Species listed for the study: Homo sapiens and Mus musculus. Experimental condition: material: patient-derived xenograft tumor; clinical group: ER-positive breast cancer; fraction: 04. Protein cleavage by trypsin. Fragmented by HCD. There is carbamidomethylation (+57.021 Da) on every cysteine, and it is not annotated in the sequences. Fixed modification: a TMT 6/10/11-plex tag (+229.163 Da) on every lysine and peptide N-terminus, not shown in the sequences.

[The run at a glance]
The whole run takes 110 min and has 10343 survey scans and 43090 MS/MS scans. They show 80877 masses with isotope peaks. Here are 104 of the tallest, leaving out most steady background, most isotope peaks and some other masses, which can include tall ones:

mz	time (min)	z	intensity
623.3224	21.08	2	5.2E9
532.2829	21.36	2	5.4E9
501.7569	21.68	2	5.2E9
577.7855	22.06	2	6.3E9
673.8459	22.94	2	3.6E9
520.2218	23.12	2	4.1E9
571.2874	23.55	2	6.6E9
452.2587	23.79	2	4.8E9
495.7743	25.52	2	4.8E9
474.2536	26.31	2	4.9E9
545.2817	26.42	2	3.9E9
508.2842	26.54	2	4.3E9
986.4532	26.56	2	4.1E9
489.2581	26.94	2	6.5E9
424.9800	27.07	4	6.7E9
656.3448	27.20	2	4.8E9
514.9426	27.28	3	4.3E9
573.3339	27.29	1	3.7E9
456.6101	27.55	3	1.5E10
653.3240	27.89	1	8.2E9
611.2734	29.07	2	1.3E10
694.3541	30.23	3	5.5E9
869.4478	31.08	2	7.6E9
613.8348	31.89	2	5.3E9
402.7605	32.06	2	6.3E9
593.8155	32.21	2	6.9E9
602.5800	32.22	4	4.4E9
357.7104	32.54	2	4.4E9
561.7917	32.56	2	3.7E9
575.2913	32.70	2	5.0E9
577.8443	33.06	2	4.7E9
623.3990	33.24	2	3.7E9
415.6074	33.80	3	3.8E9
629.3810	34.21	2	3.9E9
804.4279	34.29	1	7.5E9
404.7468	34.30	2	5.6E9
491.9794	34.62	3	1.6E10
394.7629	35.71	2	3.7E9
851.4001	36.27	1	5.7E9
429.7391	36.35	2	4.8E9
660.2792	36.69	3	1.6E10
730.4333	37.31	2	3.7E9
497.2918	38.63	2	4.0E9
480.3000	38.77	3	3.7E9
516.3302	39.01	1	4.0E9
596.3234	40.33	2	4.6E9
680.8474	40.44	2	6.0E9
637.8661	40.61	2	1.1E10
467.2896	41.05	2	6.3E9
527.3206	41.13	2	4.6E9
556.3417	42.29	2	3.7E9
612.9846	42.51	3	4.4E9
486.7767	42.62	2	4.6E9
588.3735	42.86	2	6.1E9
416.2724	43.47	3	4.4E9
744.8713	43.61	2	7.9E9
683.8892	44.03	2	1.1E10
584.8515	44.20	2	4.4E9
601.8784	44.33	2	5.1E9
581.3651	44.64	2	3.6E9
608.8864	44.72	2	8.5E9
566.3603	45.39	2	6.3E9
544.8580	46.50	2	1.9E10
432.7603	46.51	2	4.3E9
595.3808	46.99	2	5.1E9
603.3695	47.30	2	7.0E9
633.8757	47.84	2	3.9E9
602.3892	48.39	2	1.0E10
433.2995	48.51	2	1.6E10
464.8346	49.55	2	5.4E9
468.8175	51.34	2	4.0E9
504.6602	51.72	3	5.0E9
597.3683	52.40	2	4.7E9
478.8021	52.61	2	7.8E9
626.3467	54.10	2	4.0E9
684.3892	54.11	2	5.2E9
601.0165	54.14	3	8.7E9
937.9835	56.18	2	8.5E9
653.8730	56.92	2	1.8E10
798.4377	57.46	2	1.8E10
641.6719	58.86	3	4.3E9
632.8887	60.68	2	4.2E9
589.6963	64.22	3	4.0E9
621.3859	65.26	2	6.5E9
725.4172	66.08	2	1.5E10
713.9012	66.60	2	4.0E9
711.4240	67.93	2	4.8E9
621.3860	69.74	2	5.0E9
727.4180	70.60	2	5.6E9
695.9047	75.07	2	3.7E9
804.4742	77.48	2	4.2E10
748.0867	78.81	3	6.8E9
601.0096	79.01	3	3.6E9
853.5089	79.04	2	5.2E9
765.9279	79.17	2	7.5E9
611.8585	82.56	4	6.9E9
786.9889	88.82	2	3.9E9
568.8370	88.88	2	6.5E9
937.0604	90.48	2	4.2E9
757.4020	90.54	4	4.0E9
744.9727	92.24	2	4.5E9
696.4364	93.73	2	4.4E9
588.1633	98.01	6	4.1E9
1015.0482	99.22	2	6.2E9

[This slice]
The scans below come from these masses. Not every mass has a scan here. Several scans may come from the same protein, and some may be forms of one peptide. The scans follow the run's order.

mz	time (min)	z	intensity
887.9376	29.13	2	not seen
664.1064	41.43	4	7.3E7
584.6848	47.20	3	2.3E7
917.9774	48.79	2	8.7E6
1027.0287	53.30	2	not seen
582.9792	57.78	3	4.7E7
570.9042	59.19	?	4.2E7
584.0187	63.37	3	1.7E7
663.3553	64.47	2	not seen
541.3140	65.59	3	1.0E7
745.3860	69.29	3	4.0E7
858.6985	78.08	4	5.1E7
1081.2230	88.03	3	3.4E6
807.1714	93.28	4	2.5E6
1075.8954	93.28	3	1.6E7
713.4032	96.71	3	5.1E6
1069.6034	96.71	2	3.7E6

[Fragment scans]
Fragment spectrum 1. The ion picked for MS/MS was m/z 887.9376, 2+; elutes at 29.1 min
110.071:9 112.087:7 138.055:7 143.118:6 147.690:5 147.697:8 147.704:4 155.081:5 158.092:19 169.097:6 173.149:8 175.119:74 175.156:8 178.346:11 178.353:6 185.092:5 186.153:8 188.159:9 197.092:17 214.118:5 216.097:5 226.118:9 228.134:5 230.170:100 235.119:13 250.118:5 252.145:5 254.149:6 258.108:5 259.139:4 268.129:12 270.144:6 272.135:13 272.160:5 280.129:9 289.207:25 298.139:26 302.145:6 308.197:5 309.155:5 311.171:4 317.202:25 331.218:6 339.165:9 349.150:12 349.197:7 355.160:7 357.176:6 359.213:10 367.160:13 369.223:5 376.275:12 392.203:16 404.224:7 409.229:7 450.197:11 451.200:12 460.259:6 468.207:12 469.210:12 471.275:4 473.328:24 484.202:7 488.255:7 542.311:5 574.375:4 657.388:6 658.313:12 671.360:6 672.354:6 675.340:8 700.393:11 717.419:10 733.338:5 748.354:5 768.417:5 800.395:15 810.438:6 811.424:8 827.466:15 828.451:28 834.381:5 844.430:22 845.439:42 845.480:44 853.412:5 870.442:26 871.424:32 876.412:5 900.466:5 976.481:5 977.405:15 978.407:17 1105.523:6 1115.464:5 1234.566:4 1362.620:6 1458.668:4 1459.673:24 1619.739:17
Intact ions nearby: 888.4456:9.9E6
Best match: SPGAEEVQSQEQTR (prob. 0.90)
From: Synaptotagmin-like protein 5 (SYTL5, Q8TDW5, Homo sapiens)
Peak annotations: intact tag at 230.17; y1 at 175.12; b1 at 317.20; a1 at 289.21; y1-NH3 at 158.09; b6 at 800.40; immonium R-NH3 at 112.09; y3 at 404.22; b5 at 671.36; b4 at 542.31; y7 at 876.41; y6 at 748.35; b3 at 471.28; y13 at 1458.67; y2-NH3 at 259.14

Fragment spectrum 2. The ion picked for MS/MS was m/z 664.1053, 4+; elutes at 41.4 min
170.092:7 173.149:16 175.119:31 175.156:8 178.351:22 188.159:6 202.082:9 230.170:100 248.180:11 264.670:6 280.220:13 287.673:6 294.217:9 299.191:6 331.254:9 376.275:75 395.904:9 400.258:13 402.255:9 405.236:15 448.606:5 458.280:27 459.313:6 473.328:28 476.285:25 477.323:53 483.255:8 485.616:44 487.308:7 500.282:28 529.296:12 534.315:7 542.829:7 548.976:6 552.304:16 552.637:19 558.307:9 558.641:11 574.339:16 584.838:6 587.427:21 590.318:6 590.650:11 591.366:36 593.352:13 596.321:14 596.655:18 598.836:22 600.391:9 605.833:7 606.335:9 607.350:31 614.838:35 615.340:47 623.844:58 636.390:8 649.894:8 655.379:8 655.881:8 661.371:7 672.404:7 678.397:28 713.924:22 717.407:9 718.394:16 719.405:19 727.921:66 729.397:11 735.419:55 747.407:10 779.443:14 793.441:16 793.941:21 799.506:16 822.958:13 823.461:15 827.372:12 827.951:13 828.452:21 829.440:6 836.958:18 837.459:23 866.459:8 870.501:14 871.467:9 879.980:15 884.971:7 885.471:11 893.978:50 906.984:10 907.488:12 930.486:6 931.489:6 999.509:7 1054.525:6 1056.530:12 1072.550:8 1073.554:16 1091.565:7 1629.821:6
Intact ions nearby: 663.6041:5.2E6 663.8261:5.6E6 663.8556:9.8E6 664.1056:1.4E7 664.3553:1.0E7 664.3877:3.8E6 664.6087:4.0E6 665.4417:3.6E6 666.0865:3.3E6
Best match: KPDREEIQMSNMGSNTK selected as M+1 (prob. 0.90)
From: Catenin delta-1 (CTNND1, O60716, Homo sapiens)
Peak annotations: intact tag at 230.17; y1 at 376.28; b8++ at 727.92; y5 at 735.42; y2 at 477.32; b11++ at 893.98; b8+++ at 485.62; y3 at 591.37; b6++ at 607.35; y4 at 678.40; b10++ iso1 at 837.46; b6-NH3++ at 598.84; b10-NH3++ at 828.45; b9++ iso1 at 793.94; b1 at 587.43; b8-NH3++ at 719.41; b11+++ iso1 at 596.66; b10++ at 836.96; b9++ at 793.44; b3 at 799.51; y3-NH3 at 574.34; y5-NH3 at 718.39; b6+++ at 405.24; b11+++ at 596.32; b10-H2O++ at 827.95; b3++ at 400.26; b9+++ at 529.30; b10+++ iso1 at 558.64; b11-NH3++ at 885.47; b10+++ at 558.31; internal SN at 202.08; y5-H2O at 717.41; b1++ at 294.22; y6 at 866.46; b7-NH3++ iso1 at 655.88; b7-NH3++ at 655.38; y4-NH3 at 661.37; b5++ at 542.83; b11-H2O++ at 884.97; b5-NH3++ at 534.32; y2-H2O at 459.31; y3-NH3++ at 287.67

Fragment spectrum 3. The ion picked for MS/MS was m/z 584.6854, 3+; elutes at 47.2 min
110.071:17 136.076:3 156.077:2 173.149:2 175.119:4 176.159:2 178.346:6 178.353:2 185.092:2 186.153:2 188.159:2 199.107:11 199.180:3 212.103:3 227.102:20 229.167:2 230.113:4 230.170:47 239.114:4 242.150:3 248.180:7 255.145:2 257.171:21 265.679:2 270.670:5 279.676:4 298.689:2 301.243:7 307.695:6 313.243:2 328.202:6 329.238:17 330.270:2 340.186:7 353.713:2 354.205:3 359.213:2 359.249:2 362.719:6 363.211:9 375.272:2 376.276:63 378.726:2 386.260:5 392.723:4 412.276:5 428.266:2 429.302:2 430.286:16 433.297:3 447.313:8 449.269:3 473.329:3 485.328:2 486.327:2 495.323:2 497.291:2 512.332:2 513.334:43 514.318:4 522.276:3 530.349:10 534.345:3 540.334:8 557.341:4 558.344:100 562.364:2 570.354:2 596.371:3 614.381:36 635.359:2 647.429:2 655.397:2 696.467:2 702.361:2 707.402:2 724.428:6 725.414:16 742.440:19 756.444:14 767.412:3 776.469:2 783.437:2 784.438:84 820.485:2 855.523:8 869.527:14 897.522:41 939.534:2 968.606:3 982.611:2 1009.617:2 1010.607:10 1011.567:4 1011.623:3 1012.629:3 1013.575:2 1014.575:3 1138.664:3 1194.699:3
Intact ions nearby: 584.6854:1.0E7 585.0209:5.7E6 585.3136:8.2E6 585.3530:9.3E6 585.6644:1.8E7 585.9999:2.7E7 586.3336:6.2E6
Best match: VTQPELIQTHK (prob. 0.99)
From: Ubiquitin carboxyl-terminal hydrolase BAP1 (BAP1, Q92560, Homo sapiens)
Peak annotations: b3 at 558.34; b5 at 784.44; y1 at 376.28; intact tag at 230.17; y2 at 513.33; b6 at 897.52; y3 at 614.38; y2++ at 257.17; internal PE at 227.10; y4 at 742.44; immonium H at 110.07; b1 at 329.24; b2 at 430.29; y4-NH3 at 725.41; a5 at 756.44; a6 at 869.53; internal PE-CO at 199.11; b7 at 1010.61; a3 at 530.35; y4-NH3++ at 363.21; y5 at 855.52; b3-H2O at 540.33; a1 at 301.24; internal PEL at 340.19; y4-H2O++ at 362.72; y4-H2O at 724.43; y3++ at 307.70; b2-H2O at 412.28; internal TH at 239.11; internal TQ at 230.11; y6 at 968.61; y3-H2O at 596.37; y8 at 1194.70; internal TQ-H2O at 212.10; internal IQ at 242.15; b5-NH3 at 767.41; b8 at 1138.66; y2-H2O at 495.32; a7 at 982.61; b4 at 655.40; y5++ at 428.27; y1-NH3 at 359.25; y3-H2O++ at 298.69

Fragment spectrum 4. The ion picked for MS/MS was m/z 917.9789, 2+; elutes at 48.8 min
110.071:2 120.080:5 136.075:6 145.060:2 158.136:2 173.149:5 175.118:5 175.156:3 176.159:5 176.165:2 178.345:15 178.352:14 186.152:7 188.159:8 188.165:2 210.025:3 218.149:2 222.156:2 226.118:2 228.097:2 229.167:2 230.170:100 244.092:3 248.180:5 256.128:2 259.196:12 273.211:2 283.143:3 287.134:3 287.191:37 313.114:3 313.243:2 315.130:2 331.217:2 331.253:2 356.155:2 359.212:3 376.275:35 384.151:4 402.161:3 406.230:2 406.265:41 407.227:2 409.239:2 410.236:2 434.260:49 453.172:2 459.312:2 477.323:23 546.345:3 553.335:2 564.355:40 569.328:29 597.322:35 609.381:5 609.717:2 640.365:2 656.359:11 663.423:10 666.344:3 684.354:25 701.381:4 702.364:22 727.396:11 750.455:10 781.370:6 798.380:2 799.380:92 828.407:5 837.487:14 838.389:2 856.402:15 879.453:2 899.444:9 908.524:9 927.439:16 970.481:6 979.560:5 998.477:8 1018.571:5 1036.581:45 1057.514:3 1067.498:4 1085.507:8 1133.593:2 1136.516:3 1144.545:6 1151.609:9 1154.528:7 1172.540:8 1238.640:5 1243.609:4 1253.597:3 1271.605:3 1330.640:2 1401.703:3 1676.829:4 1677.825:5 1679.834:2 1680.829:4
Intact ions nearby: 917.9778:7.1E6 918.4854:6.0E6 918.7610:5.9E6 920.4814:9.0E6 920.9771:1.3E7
Best match: GFYSN(deam)GAASSVSTK (prob. 0.99)
From: Replication factor C subunit 1 (RFC1, P35251, Homo sapiens)
Peak annotations: intact tag at 230.17; b5 at 799.38; b2 at 434.26; y9 at 1036.58; a2 at 406.27; y3 at 564.36; b1 at 287.19; y1 at 376.28; b3 at 597.32; a3 at 569.33; b4 at 684.35; y2 at 477.32; b7 at 927.44; b6 at 856.40; y6 at 837.49; a1 at 259.20; a4 at 656.36; y5 at 750.46; y4 at 663.42; a7 at 899.44; y7 at 908.52; y10 at 1151.61; b10 at 1172.54; b8 at 998.48; b9 at 1085.51; b10-H2O at 1154.53; b5-H2O at 781.37; immonium Y at 136.08; a10 at 1144.55; a8 at 970.48; y8 at 979.56; y11 at 1238.64; y9-H2O at 1018.57; a6 at 828.41; immonium F at 120.08; b9-H2O at 1067.50; a11 at 1243.61; y3-H2O at 546.35; b11 at 1271.61; a9 at 1057.51; internal N(deam)GA at 244.09; internal GAAS at 287.13; b4-H2O at 666.34; b11-H2O at 1253.60; y12 at 1401.70; b6-H2O at 838.39; y2-H2O at 459.31; internal N(deam)GAA at 315.13; y10-H2O at 1133.59

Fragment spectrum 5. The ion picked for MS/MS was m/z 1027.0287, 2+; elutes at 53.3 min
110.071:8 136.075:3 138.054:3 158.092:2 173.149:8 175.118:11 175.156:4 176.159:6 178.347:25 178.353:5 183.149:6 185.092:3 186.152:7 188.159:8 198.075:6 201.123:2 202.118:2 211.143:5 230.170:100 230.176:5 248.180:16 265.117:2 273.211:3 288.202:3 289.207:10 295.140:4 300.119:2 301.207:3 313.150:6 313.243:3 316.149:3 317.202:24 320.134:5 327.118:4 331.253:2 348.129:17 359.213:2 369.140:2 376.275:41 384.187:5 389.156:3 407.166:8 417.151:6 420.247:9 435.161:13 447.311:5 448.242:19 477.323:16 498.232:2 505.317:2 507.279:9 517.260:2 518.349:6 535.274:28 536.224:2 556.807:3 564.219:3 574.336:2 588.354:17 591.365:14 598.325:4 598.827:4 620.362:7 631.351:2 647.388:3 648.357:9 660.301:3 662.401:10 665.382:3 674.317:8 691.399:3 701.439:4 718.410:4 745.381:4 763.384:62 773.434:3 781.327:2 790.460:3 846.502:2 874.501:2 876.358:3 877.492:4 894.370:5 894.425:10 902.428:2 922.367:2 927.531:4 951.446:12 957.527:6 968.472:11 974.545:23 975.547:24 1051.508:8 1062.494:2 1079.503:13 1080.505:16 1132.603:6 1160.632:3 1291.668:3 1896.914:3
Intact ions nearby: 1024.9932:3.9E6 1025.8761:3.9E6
Best match: SMSLDMGQPSQANTK (prob. 0.99)
From: Neurofibromin (NF1, P21359, Homo sapiens)
Peak annotations: intact tag at 230.17; b5 at 763.38; y1 at 376.28; b3 at 535.27; b1 at 317.20; y7 iso1 at 975.55; y7 at 974.55; b2 at 448.24; y2 at 477.32; b8 iso1 at 1080.51; y3 at 591.37; b8 at 1079.50; b7 at 951.45; y4 at 662.40; a1 at 289.21; b6 at 894.43; b4 at 648.36; a3 at 507.28; a2 at 420.25; a8 at 1051.51; a4 at 620.36; y7-NH3 at 957.53; internal QPS at 313.15; internal PSQA at 384.19; y6 at 877.49; b5-H2O at 745.38; internal QPS-H2O at 295.14; y5 at 790.46; y5-NH3 at 773.43; internal SLD at 316.15; b3-H2O at 517.26; y3-NH3 at 574.34; internal PSQAN at 498.23

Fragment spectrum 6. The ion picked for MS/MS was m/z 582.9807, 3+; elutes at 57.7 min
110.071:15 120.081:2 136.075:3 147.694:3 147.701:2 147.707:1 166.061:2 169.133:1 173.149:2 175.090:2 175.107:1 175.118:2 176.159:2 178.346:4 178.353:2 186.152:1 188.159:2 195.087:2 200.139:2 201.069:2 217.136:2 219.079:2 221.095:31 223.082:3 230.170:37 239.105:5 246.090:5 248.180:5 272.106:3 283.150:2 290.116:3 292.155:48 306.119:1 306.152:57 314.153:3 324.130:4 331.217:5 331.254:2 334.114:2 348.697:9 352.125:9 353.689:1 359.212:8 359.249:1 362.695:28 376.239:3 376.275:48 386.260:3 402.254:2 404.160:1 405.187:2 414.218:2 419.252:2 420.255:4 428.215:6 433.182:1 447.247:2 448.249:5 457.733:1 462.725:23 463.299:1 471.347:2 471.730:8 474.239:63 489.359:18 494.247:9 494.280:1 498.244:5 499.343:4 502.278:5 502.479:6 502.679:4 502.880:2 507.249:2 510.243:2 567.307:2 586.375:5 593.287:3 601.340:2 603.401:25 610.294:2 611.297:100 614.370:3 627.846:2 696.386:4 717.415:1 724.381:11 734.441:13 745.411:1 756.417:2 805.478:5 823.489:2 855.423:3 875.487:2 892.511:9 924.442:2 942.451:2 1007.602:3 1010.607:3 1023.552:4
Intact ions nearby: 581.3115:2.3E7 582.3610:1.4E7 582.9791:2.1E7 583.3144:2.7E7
Best match: EDHLMSAMNIK (prob. 0.99)
From: Polyhomeotic-like protein 3 (PHC3, Q8NDX5, Homo sapiens) (or a close relative)
Peak annotations: b3 at 611.30; b2 at 474.24; b3++ at 306.15; y1 at 376.28; intact tag at 230.17; b4++ at 362.70; y3 at 603.40; b6-H2O++ at 462.73; y2 at 489.36; immonium H at 110.07; y4 at 734.44; b4 at 724.38; y6 at 892.51; b1 at 359.21; b6++ at 471.73; b5++ at 428.22; a1 at 331.22; y5 at 805.48; y3-NH3 at 586.38; internal MN at 246.09; b7-H2O++ at 498.24; a4 at 696.39; y7 at 1023.55; b5 at 855.42; b3-H2O at 593.29; internal MSA-H2O at 272.11; internal MSA at 290.12; internal MS at 219.08; b6-H2O at 924.44; b6 at 942.45; b7++ at 507.25; internal MS-H2O at 201.07; y6-NH3 at 875.49; y2-H2O at 471.35; b4-H2O++ at 353.69; y4-NH3 at 717.42; y1-NH3 at 359.25; internal SAMN at 404.16

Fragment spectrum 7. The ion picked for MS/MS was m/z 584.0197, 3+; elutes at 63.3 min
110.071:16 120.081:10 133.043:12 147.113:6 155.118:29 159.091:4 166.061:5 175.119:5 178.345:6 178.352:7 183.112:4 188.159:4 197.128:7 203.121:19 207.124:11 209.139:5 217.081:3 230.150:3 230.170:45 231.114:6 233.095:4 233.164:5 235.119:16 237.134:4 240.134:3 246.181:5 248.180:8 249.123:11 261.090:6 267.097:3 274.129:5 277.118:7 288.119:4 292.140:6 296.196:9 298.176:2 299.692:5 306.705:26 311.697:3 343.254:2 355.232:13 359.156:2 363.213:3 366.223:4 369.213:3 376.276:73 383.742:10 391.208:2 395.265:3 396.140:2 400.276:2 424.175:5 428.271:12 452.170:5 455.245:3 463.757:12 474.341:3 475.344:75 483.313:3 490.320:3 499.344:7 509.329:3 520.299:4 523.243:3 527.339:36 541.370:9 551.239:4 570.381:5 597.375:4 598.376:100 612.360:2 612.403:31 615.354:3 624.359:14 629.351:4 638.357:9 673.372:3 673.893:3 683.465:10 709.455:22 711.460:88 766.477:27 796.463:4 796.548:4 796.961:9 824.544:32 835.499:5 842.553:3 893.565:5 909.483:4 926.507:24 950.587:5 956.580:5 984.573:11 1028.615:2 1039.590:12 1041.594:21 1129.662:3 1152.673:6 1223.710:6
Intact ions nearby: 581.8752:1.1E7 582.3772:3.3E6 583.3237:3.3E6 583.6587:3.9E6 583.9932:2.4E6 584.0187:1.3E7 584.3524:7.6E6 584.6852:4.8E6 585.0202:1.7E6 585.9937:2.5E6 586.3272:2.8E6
Best match: PTVALLCGPHVK (prob. 0.99)
From: Enhancer of mRNA-decapping protein 3 (EDC3, Q96F86, Homo sapiens)
Peak annotations: b4 at 598.38; b5 at 711.46; y2 at 475.34; y1 at 376.28; intact tag at 230.17; b3 at 527.34; b6 at 824.54; y3 at 612.40; y5 at 766.48; y3++ at 306.71; y6 at 926.51; y4 at 709.46; b8 at 1041.59; internal PH at 235.12; immonium H at 110.07; y4++ at 355.23; b2 at 428.27; immonium C(cam) at 133.04; y7 at 1039.59; y6++ at 463.76; internal PH-CO at 207.12; b7 at 984.57; a5 at 683.47; y5++ at 383.74; b10++ at 638.36; a3 at 499.34; y9 at 1223.71; internal GPH at 292.14; y8 at 1152.67; internal HV-CO at 209.14; a4 at 570.38; internal CGPH at 452.17; a7 at 956.58; y7++ at 520.30; b10-H2O++ at 629.35; y6-NH3 at 909.48; internal HV at 237.13; a6 at 796.55; y6-NH3++ at 455.25; b3-H2O at 509.33; internal GPHV at 391.21; a2 at 400.28; y9++ at 612.36

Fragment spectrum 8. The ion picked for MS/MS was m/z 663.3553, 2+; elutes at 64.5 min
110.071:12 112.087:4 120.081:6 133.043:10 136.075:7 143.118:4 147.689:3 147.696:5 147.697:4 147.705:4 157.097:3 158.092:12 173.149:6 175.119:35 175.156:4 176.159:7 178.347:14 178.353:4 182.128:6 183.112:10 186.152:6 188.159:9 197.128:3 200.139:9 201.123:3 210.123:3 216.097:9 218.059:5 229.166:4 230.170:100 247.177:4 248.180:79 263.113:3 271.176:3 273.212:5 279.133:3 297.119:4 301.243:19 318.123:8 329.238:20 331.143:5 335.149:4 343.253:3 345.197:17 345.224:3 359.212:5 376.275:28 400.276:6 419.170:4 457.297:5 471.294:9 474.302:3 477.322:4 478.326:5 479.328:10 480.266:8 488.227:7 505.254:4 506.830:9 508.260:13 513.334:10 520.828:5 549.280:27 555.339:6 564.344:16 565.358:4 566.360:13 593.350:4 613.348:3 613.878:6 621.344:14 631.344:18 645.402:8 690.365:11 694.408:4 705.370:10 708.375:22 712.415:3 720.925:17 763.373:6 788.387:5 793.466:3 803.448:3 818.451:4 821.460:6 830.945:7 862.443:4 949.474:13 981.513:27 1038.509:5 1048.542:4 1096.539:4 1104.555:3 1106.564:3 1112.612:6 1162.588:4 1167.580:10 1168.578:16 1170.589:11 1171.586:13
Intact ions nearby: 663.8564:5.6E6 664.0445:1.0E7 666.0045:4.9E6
Best match: DYISICGLR (prob. 0.99)
From: Phospholipase D2 (PLD2, O14939, Homo sapiens)
Peak annotations: intact tag at 230.17; y1 at 175.12; y8 at 981.51; b4 at 708.38; b1 at 345.20; b3 at 621.34; b2 at 508.26; y1-NH3 at 158.09; b4-H2O at 690.37; immonium C(cam) at 133.04; y6 at 705.37; a2 at 480.27; y4-NH3 at 488.23; immonium Y at 136.08; b5 at 821.46; b7 at 1038.51; internal ICG at 331.14; y4 at 505.25; y7 at 818.45; immonium R-NH3 at 112.09; a3 at 593.35; y2-NH3 at 271.18; y3 at 345.22; b5-H2O at 803.45; a5 at 793.47

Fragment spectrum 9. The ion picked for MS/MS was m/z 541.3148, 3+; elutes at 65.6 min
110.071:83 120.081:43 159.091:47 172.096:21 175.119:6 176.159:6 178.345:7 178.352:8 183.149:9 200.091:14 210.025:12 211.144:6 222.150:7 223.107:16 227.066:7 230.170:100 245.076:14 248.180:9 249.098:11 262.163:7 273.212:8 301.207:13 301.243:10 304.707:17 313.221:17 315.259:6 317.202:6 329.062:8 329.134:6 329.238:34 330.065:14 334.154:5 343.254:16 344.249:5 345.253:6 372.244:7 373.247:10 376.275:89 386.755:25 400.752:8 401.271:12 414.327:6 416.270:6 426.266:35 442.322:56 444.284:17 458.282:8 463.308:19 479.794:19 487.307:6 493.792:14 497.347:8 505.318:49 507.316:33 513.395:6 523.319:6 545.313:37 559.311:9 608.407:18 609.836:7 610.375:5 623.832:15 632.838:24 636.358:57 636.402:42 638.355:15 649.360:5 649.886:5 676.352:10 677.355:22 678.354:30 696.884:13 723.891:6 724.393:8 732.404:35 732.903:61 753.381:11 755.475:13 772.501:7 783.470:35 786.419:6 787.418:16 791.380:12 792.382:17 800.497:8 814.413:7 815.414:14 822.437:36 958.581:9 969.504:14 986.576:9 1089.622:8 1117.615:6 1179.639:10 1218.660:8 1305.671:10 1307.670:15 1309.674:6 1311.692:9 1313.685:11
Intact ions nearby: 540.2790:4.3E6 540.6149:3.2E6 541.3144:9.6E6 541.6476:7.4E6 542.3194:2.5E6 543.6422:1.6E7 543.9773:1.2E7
Best match: GRPIFWMEK (prob. 0.99)
From: N-alpha-acetyltransferase 80 (NAA80, Q93015, Homo sapiens)
Peak annotations: intact tag at 230.17; y1 at 376.28; y3 at 636.36; y2 at 505.32; immonium W at 159.09; immonium F at 120.08; b4-NH3 at 636.40; y4 at 822.44; b2-NH3 at 426.27; b5-NH3 at 783.47; b8++ at 623.83; b6++ at 493.79; y5 at 969.50; y7 at 1179.64; b7++ at 559.31; a6 at 958.58; b6 at 986.58; a7 at 1089.62; b5++ at 400.75; b5 at 800.50; b2++ at 222.15; a5 at 772.50; b3-NH3++ at 262.16; b7 at 1117.62; y2-H2O at 487.31; b3-NH3 at 523.32

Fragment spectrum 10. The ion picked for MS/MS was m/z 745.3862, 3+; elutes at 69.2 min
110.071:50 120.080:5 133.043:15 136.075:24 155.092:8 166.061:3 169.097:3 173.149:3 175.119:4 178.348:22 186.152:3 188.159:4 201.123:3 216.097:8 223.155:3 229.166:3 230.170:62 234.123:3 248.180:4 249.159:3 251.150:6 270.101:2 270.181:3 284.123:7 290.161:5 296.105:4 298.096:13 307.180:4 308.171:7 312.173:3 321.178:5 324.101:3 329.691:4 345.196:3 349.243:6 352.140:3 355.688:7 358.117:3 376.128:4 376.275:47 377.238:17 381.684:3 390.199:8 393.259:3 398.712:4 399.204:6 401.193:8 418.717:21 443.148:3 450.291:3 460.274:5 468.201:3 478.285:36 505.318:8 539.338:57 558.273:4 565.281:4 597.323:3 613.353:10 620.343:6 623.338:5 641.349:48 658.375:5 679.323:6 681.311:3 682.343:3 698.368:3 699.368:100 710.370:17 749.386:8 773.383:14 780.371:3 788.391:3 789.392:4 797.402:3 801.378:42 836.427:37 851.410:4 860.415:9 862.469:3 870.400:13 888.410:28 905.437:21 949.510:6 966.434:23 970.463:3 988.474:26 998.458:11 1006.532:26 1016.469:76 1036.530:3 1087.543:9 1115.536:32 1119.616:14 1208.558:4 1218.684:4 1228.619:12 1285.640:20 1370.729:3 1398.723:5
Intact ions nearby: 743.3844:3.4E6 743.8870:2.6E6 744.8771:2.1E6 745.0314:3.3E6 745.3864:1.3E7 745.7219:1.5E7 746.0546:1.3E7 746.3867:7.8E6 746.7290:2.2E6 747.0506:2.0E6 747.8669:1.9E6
Best match: FTYCSQVLGLHCYK (prob. 0.99)
From: E3 ubiquitin/ISG15 ligase TRIM25 (TRIM25, Q14258, Homo sapiens)
Peak annotations: y3 at 699.37; b6 at 1016.47; intact tag at 230.17; y2 at 539.34; immonium H at 110.07; b3 at 641.35; y1 at 376.28; b4 at 801.38; y4 at 836.43; b2 at 478.29; b7 at 1115.54; b5 at 888.41; a6 at 988.47; y6 at 1006.53; immonium Y at 136.08; y4++ at 418.72; b9 at 1285.64; b1 at 377.24; immonium C(cam) at 133.04; y7 at 1119.62; a4 at 773.38; internal HC at 298.10; b5-H2O at 870.40; b8 at 1228.62; b6-H2O at 998.46; a3 at 613.35; a7 at 1087.54; a5 at 860.42; internal SQ at 216.10; internal GLH at 308.17; y5 at 949.51; a1 at 349.24; internal LH at 251.15; immonium F at 120.08; b3-H2O at 623.34; b2-H2O at 460.27; b10 at 1398.72; internal YC-CO at 296.11; internal CSQ at 376.13; y8 at 1218.68; y11++ at 797.40; a2 at 450.29; internal YC at 324.10; a10 at 1370.73; internal GLHC at 468.20; internal VLG at 270.18; internal LH-CO at 223.16; y3-NH3 at 682.34; internal CSQ-H2O at 358.12; internal HC-CO at 270.10

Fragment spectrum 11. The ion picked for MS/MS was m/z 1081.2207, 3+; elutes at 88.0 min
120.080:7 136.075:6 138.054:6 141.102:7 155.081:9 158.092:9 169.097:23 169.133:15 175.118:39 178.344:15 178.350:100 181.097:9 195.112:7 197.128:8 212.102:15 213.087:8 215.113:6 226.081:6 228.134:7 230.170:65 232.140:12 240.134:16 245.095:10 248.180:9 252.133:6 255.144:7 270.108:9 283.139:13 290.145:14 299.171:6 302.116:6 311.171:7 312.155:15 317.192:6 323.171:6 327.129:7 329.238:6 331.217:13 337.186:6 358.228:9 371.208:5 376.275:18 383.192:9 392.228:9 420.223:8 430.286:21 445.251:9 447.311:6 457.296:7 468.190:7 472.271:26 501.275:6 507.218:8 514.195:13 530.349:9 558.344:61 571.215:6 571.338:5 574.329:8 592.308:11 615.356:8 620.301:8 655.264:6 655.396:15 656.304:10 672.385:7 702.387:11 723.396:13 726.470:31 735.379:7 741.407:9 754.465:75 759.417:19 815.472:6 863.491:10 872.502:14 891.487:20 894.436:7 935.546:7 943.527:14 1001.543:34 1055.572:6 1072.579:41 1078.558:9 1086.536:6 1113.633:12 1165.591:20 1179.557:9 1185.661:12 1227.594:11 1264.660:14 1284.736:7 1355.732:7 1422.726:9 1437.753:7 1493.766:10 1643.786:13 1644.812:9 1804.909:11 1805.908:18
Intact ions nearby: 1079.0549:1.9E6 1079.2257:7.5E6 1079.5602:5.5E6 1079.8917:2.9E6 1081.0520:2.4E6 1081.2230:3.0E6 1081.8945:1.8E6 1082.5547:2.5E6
Best match: TVQPVPM(ox)GPDGLPVDASAVSNNYIQTLGR (prob. 0.90)
From: Catenin delta-1 (Ctnnd1, P30999, Mus musculus)
Peak annotations: b5 at 754.47; intact tag at 230.17; b3 at 558.34; y1 at 175.12; a5 at 726.47; b2 at 430.29; y10 at 1165.59; y17 iso1 at 1805.91; internal PVD at 312.16; b4 at 655.40; y11 at 1264.66; b1 at 331.22; internal PM(ox)GPD at 514.20; y2 at 232.14; y17 at 1804.91; y14 at 1493.77; y9 at 1078.56; a3 at 530.35; internal PDGL at 383.19; y1-NH3 at 158.09; y13 at 1422.73; internal GPD at 270.11; y5 at 574.33; internal GPDG at 327.13; b12 at 1437.75; y2-NH3 at 215.11; b8 at 1055.57; immonium Y at 136.08; internal PM(ox)GPDG at 571.22; internal PM(ox)G at 302.12
Probably mixed in: VQNTSLEAIVQNASSDNQGIQLSAVQAAR (3+), giving y3 at 317.19; y4 at 445.25; b2 at 457.30; b3 at 571.34; y6 at 615.36; b4 at 672.39; y7 at 702.39; b5 at 759.42; y8 at 815.47; b6 at 872.50; y9 at 943.53; b7 at 1001.54; b8 at 1072.58; y11 at 1113.63; b9 at 1185.66; b10 at 1284.74; y13 at 1355.73

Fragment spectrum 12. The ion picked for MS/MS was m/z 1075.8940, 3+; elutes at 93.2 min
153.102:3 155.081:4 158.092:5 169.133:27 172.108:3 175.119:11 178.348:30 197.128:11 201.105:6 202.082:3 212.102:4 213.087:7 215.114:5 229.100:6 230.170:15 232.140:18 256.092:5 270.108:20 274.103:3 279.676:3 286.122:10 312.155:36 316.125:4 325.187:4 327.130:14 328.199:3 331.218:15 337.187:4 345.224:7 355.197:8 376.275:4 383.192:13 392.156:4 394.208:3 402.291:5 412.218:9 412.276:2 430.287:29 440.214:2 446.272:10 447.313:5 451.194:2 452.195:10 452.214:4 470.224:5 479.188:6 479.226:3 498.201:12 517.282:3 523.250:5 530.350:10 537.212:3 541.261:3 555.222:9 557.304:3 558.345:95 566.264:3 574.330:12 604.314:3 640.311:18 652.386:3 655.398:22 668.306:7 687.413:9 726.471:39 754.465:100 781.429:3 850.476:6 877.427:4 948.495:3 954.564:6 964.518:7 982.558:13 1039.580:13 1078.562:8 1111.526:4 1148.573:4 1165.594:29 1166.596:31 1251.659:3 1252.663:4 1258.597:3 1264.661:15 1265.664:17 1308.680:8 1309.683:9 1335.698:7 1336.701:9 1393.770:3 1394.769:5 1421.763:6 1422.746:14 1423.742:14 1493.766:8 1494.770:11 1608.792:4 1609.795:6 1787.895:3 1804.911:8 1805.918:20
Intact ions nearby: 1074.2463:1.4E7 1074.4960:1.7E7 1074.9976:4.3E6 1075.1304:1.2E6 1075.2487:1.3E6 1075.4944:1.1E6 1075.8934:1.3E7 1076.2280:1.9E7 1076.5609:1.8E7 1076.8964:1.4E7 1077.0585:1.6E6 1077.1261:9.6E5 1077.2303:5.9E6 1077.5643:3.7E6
Against scan 11, this peptide measures about 15.98 Da lighter. Recurring here: scan 11's y1, y2, y5, y9, y10, y11, y14 and y17. Moved by the same mass: scan 11's b8 to 1039.58, b12 to 1421.76.
Best match: TVQPVPMGPDGLPVDASAVSNNYIQTLGR (prob. 0.99)
From: Catenin delta-1 (Ctnnd1, P30999, Mus musculus)
Peak annotations: b5 at 754.47; b3 at 558.35; a5 at 726.47; internal PVD at 312.16; y10 iso1 at 1166.60; b2 at 430.29; y10 at 1165.59; internal PV-CO at 169.13; b4 at 655.40; internal GPD at 270.11; y2 at 232.14; y11 iso1 at 1265.66; y11 at 1264.66; b1 at 331.22; intact tag at 230.17; internal GPDG at 327.13; b7 at 982.56; internal PDGL at 383.19; b8 at 1039.58; internal PMGPD at 498.20; y5 at 574.33; y1 at 175.12; internal PV at 197.13; y14 iso1 at 1494.77; y4 at 446.27; internal PMG at 286.12; a3 at 530.35; internal PMGPDG at 555.22; y6 at 687.41; y12 iso1 at 1336.70; b11 iso1 at 1309.68; y9 at 1078.56; y17 at 1804.91; y14 at 1493.77; b11 at 1308.68; internal PD at 213.09; y12 at 1335.70; y8 at 964.52; y3 at 345.22; internal PM-CO at 201.11; b12 at 1421.76; y7 at 850.48; y15 iso1 at 1609.80; internal SNNY at 479.19; a7 at 954.56; internal PM at 229.10; internal DAS-H2O at 256.09; internal PVDAS at 470.22; y2-NH3 at 215.11; a2 at 402.29; a12 iso1 at 1394.77; y1-NH3 at 158.09; y10-NH3 at 1148.57; internal VQP at 325.19; b10 iso1 at 1252.66; y15 at 1608.79; internal SNN at 316.13; internal GP at 155.08; internal NNY at 392.16; b10 at 1251.66; a12 at 1393.77; y5-NH3 at 557.30; y17-NH3 at 1787.90; internal SN at 202.08; y3-NH3 at 328.20; internal DAS at 274.10; internal PVDASA at 541.26; b2-H2O at 412.28

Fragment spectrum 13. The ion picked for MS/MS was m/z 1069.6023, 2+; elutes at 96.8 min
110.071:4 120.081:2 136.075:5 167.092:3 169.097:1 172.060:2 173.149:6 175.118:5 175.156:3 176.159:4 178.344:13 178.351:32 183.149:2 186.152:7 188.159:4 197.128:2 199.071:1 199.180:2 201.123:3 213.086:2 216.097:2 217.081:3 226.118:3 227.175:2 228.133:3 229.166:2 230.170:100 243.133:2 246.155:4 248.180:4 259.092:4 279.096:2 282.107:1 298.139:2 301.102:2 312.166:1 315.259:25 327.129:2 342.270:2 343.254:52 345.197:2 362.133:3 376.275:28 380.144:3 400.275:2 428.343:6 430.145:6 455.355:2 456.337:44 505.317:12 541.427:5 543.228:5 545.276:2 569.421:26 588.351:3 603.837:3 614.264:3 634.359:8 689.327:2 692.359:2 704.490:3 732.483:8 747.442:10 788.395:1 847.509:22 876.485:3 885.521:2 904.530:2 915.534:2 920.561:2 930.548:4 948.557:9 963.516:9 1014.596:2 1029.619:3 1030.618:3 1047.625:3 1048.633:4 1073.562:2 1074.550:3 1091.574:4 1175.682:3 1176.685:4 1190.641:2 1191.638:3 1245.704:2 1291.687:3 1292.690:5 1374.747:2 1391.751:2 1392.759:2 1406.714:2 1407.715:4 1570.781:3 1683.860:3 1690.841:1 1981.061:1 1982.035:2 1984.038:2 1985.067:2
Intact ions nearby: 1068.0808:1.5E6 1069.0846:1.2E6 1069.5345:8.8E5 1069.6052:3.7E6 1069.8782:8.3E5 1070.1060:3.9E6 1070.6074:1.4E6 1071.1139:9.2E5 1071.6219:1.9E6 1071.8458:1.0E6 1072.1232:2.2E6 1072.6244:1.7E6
Best match: LLLYDTVQSELEEK (prob. 0.99)
From: Breast cancer metastasis-suppressor 1-like protein (BRMS1L, Q5PSV4, Homo sapiens)
Peak annotations: intact tag at 230.17; b1 at 343.25; b2 at 456.34; y1 at 376.28; b3 at 569.42; a1 at 315.26; b5 at 847.51; y2 at 505.32; y4 at 747.44; y6 at 963.52; b6 at 948.56; b4 at 732.48; y3 at 634.36; a2 at 428.34; immonium Y at 136.08; a3 at 541.43; b6-H2O at 930.55; y7 at 1091.57; internal EE at 259.09; b8 iso1 at 1176.69; b7 iso1 at 1048.63; y5 at 876.49; internal TV at 201.12; b7-H2O iso1 at 1030.62; b8 at 1175.68; y9 at 1291.69; y7-NH3 at 1074.55; internal YDT at 380.14; b7 at 1047.63; a4 at 704.49; internal VQ at 228.13; internal DT at 217.08; internal YDT-H2O at 362.13; b7-H2O at 1029.62; b10 iso1 at 1392.76; y10 at 1406.71; a6 at 920.56; internal LL-CO at 199.18; internal LL at 227.18; internal YD at 279.10; internal EL at 243.13; y7-H2O at 1073.56; y8 at 1190.64; internal QS at 216.10; b10 at 1391.75; internal DT-H2O at 199.07

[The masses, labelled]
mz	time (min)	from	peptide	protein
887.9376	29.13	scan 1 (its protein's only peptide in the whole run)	SPGAEEVQSQEQTR	SYTL5 (rests on one peptide)
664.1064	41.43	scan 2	KPDREEIQMSNMGSNTK selected as M+1	CTNND1
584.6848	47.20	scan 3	VTQPELIQTHK	BAP1
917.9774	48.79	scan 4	GFYSN(deam)GAASSVSTK	RFC1
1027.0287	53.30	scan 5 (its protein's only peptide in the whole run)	SMSLDMGQPSQANTK	NF1 (rests on one peptide)
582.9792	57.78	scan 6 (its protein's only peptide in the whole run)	EDHLMSAMNIK	PHC3 (or a close relative) (rests on one peptide)
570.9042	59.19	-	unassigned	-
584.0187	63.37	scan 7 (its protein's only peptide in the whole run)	PTVALLCGPHVK	EDC3 (rests on one peptide)
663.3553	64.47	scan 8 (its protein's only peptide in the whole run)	DYISICGLR	PLD2 (rests on one peptide)
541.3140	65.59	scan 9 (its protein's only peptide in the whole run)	GRPIFWMEK	NAA80 (rests on one peptide)
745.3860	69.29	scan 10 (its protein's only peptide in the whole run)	FTYCSQVLGLHCYK	TRIM25 (rests on one peptide)
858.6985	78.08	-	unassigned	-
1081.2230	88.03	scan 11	TVQPVPM(ox)GPDGLPVDASAVSNNYIQTLGR	Ctnnd1
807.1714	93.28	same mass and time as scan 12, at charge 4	TVQPVPMGPDGLPVDASAVSNNYIQTLGR	Ctnnd1
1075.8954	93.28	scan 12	TVQPVPMGPDGLPVDASAVSNNYIQTLGR	Ctnnd1
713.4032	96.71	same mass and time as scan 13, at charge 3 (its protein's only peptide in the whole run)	LLLYDTVQSELEEK	BRMS1L (rests on one peptide)
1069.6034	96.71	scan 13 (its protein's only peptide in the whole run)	LLLYDTVQSELEEK	BRMS1L (rests on one peptide)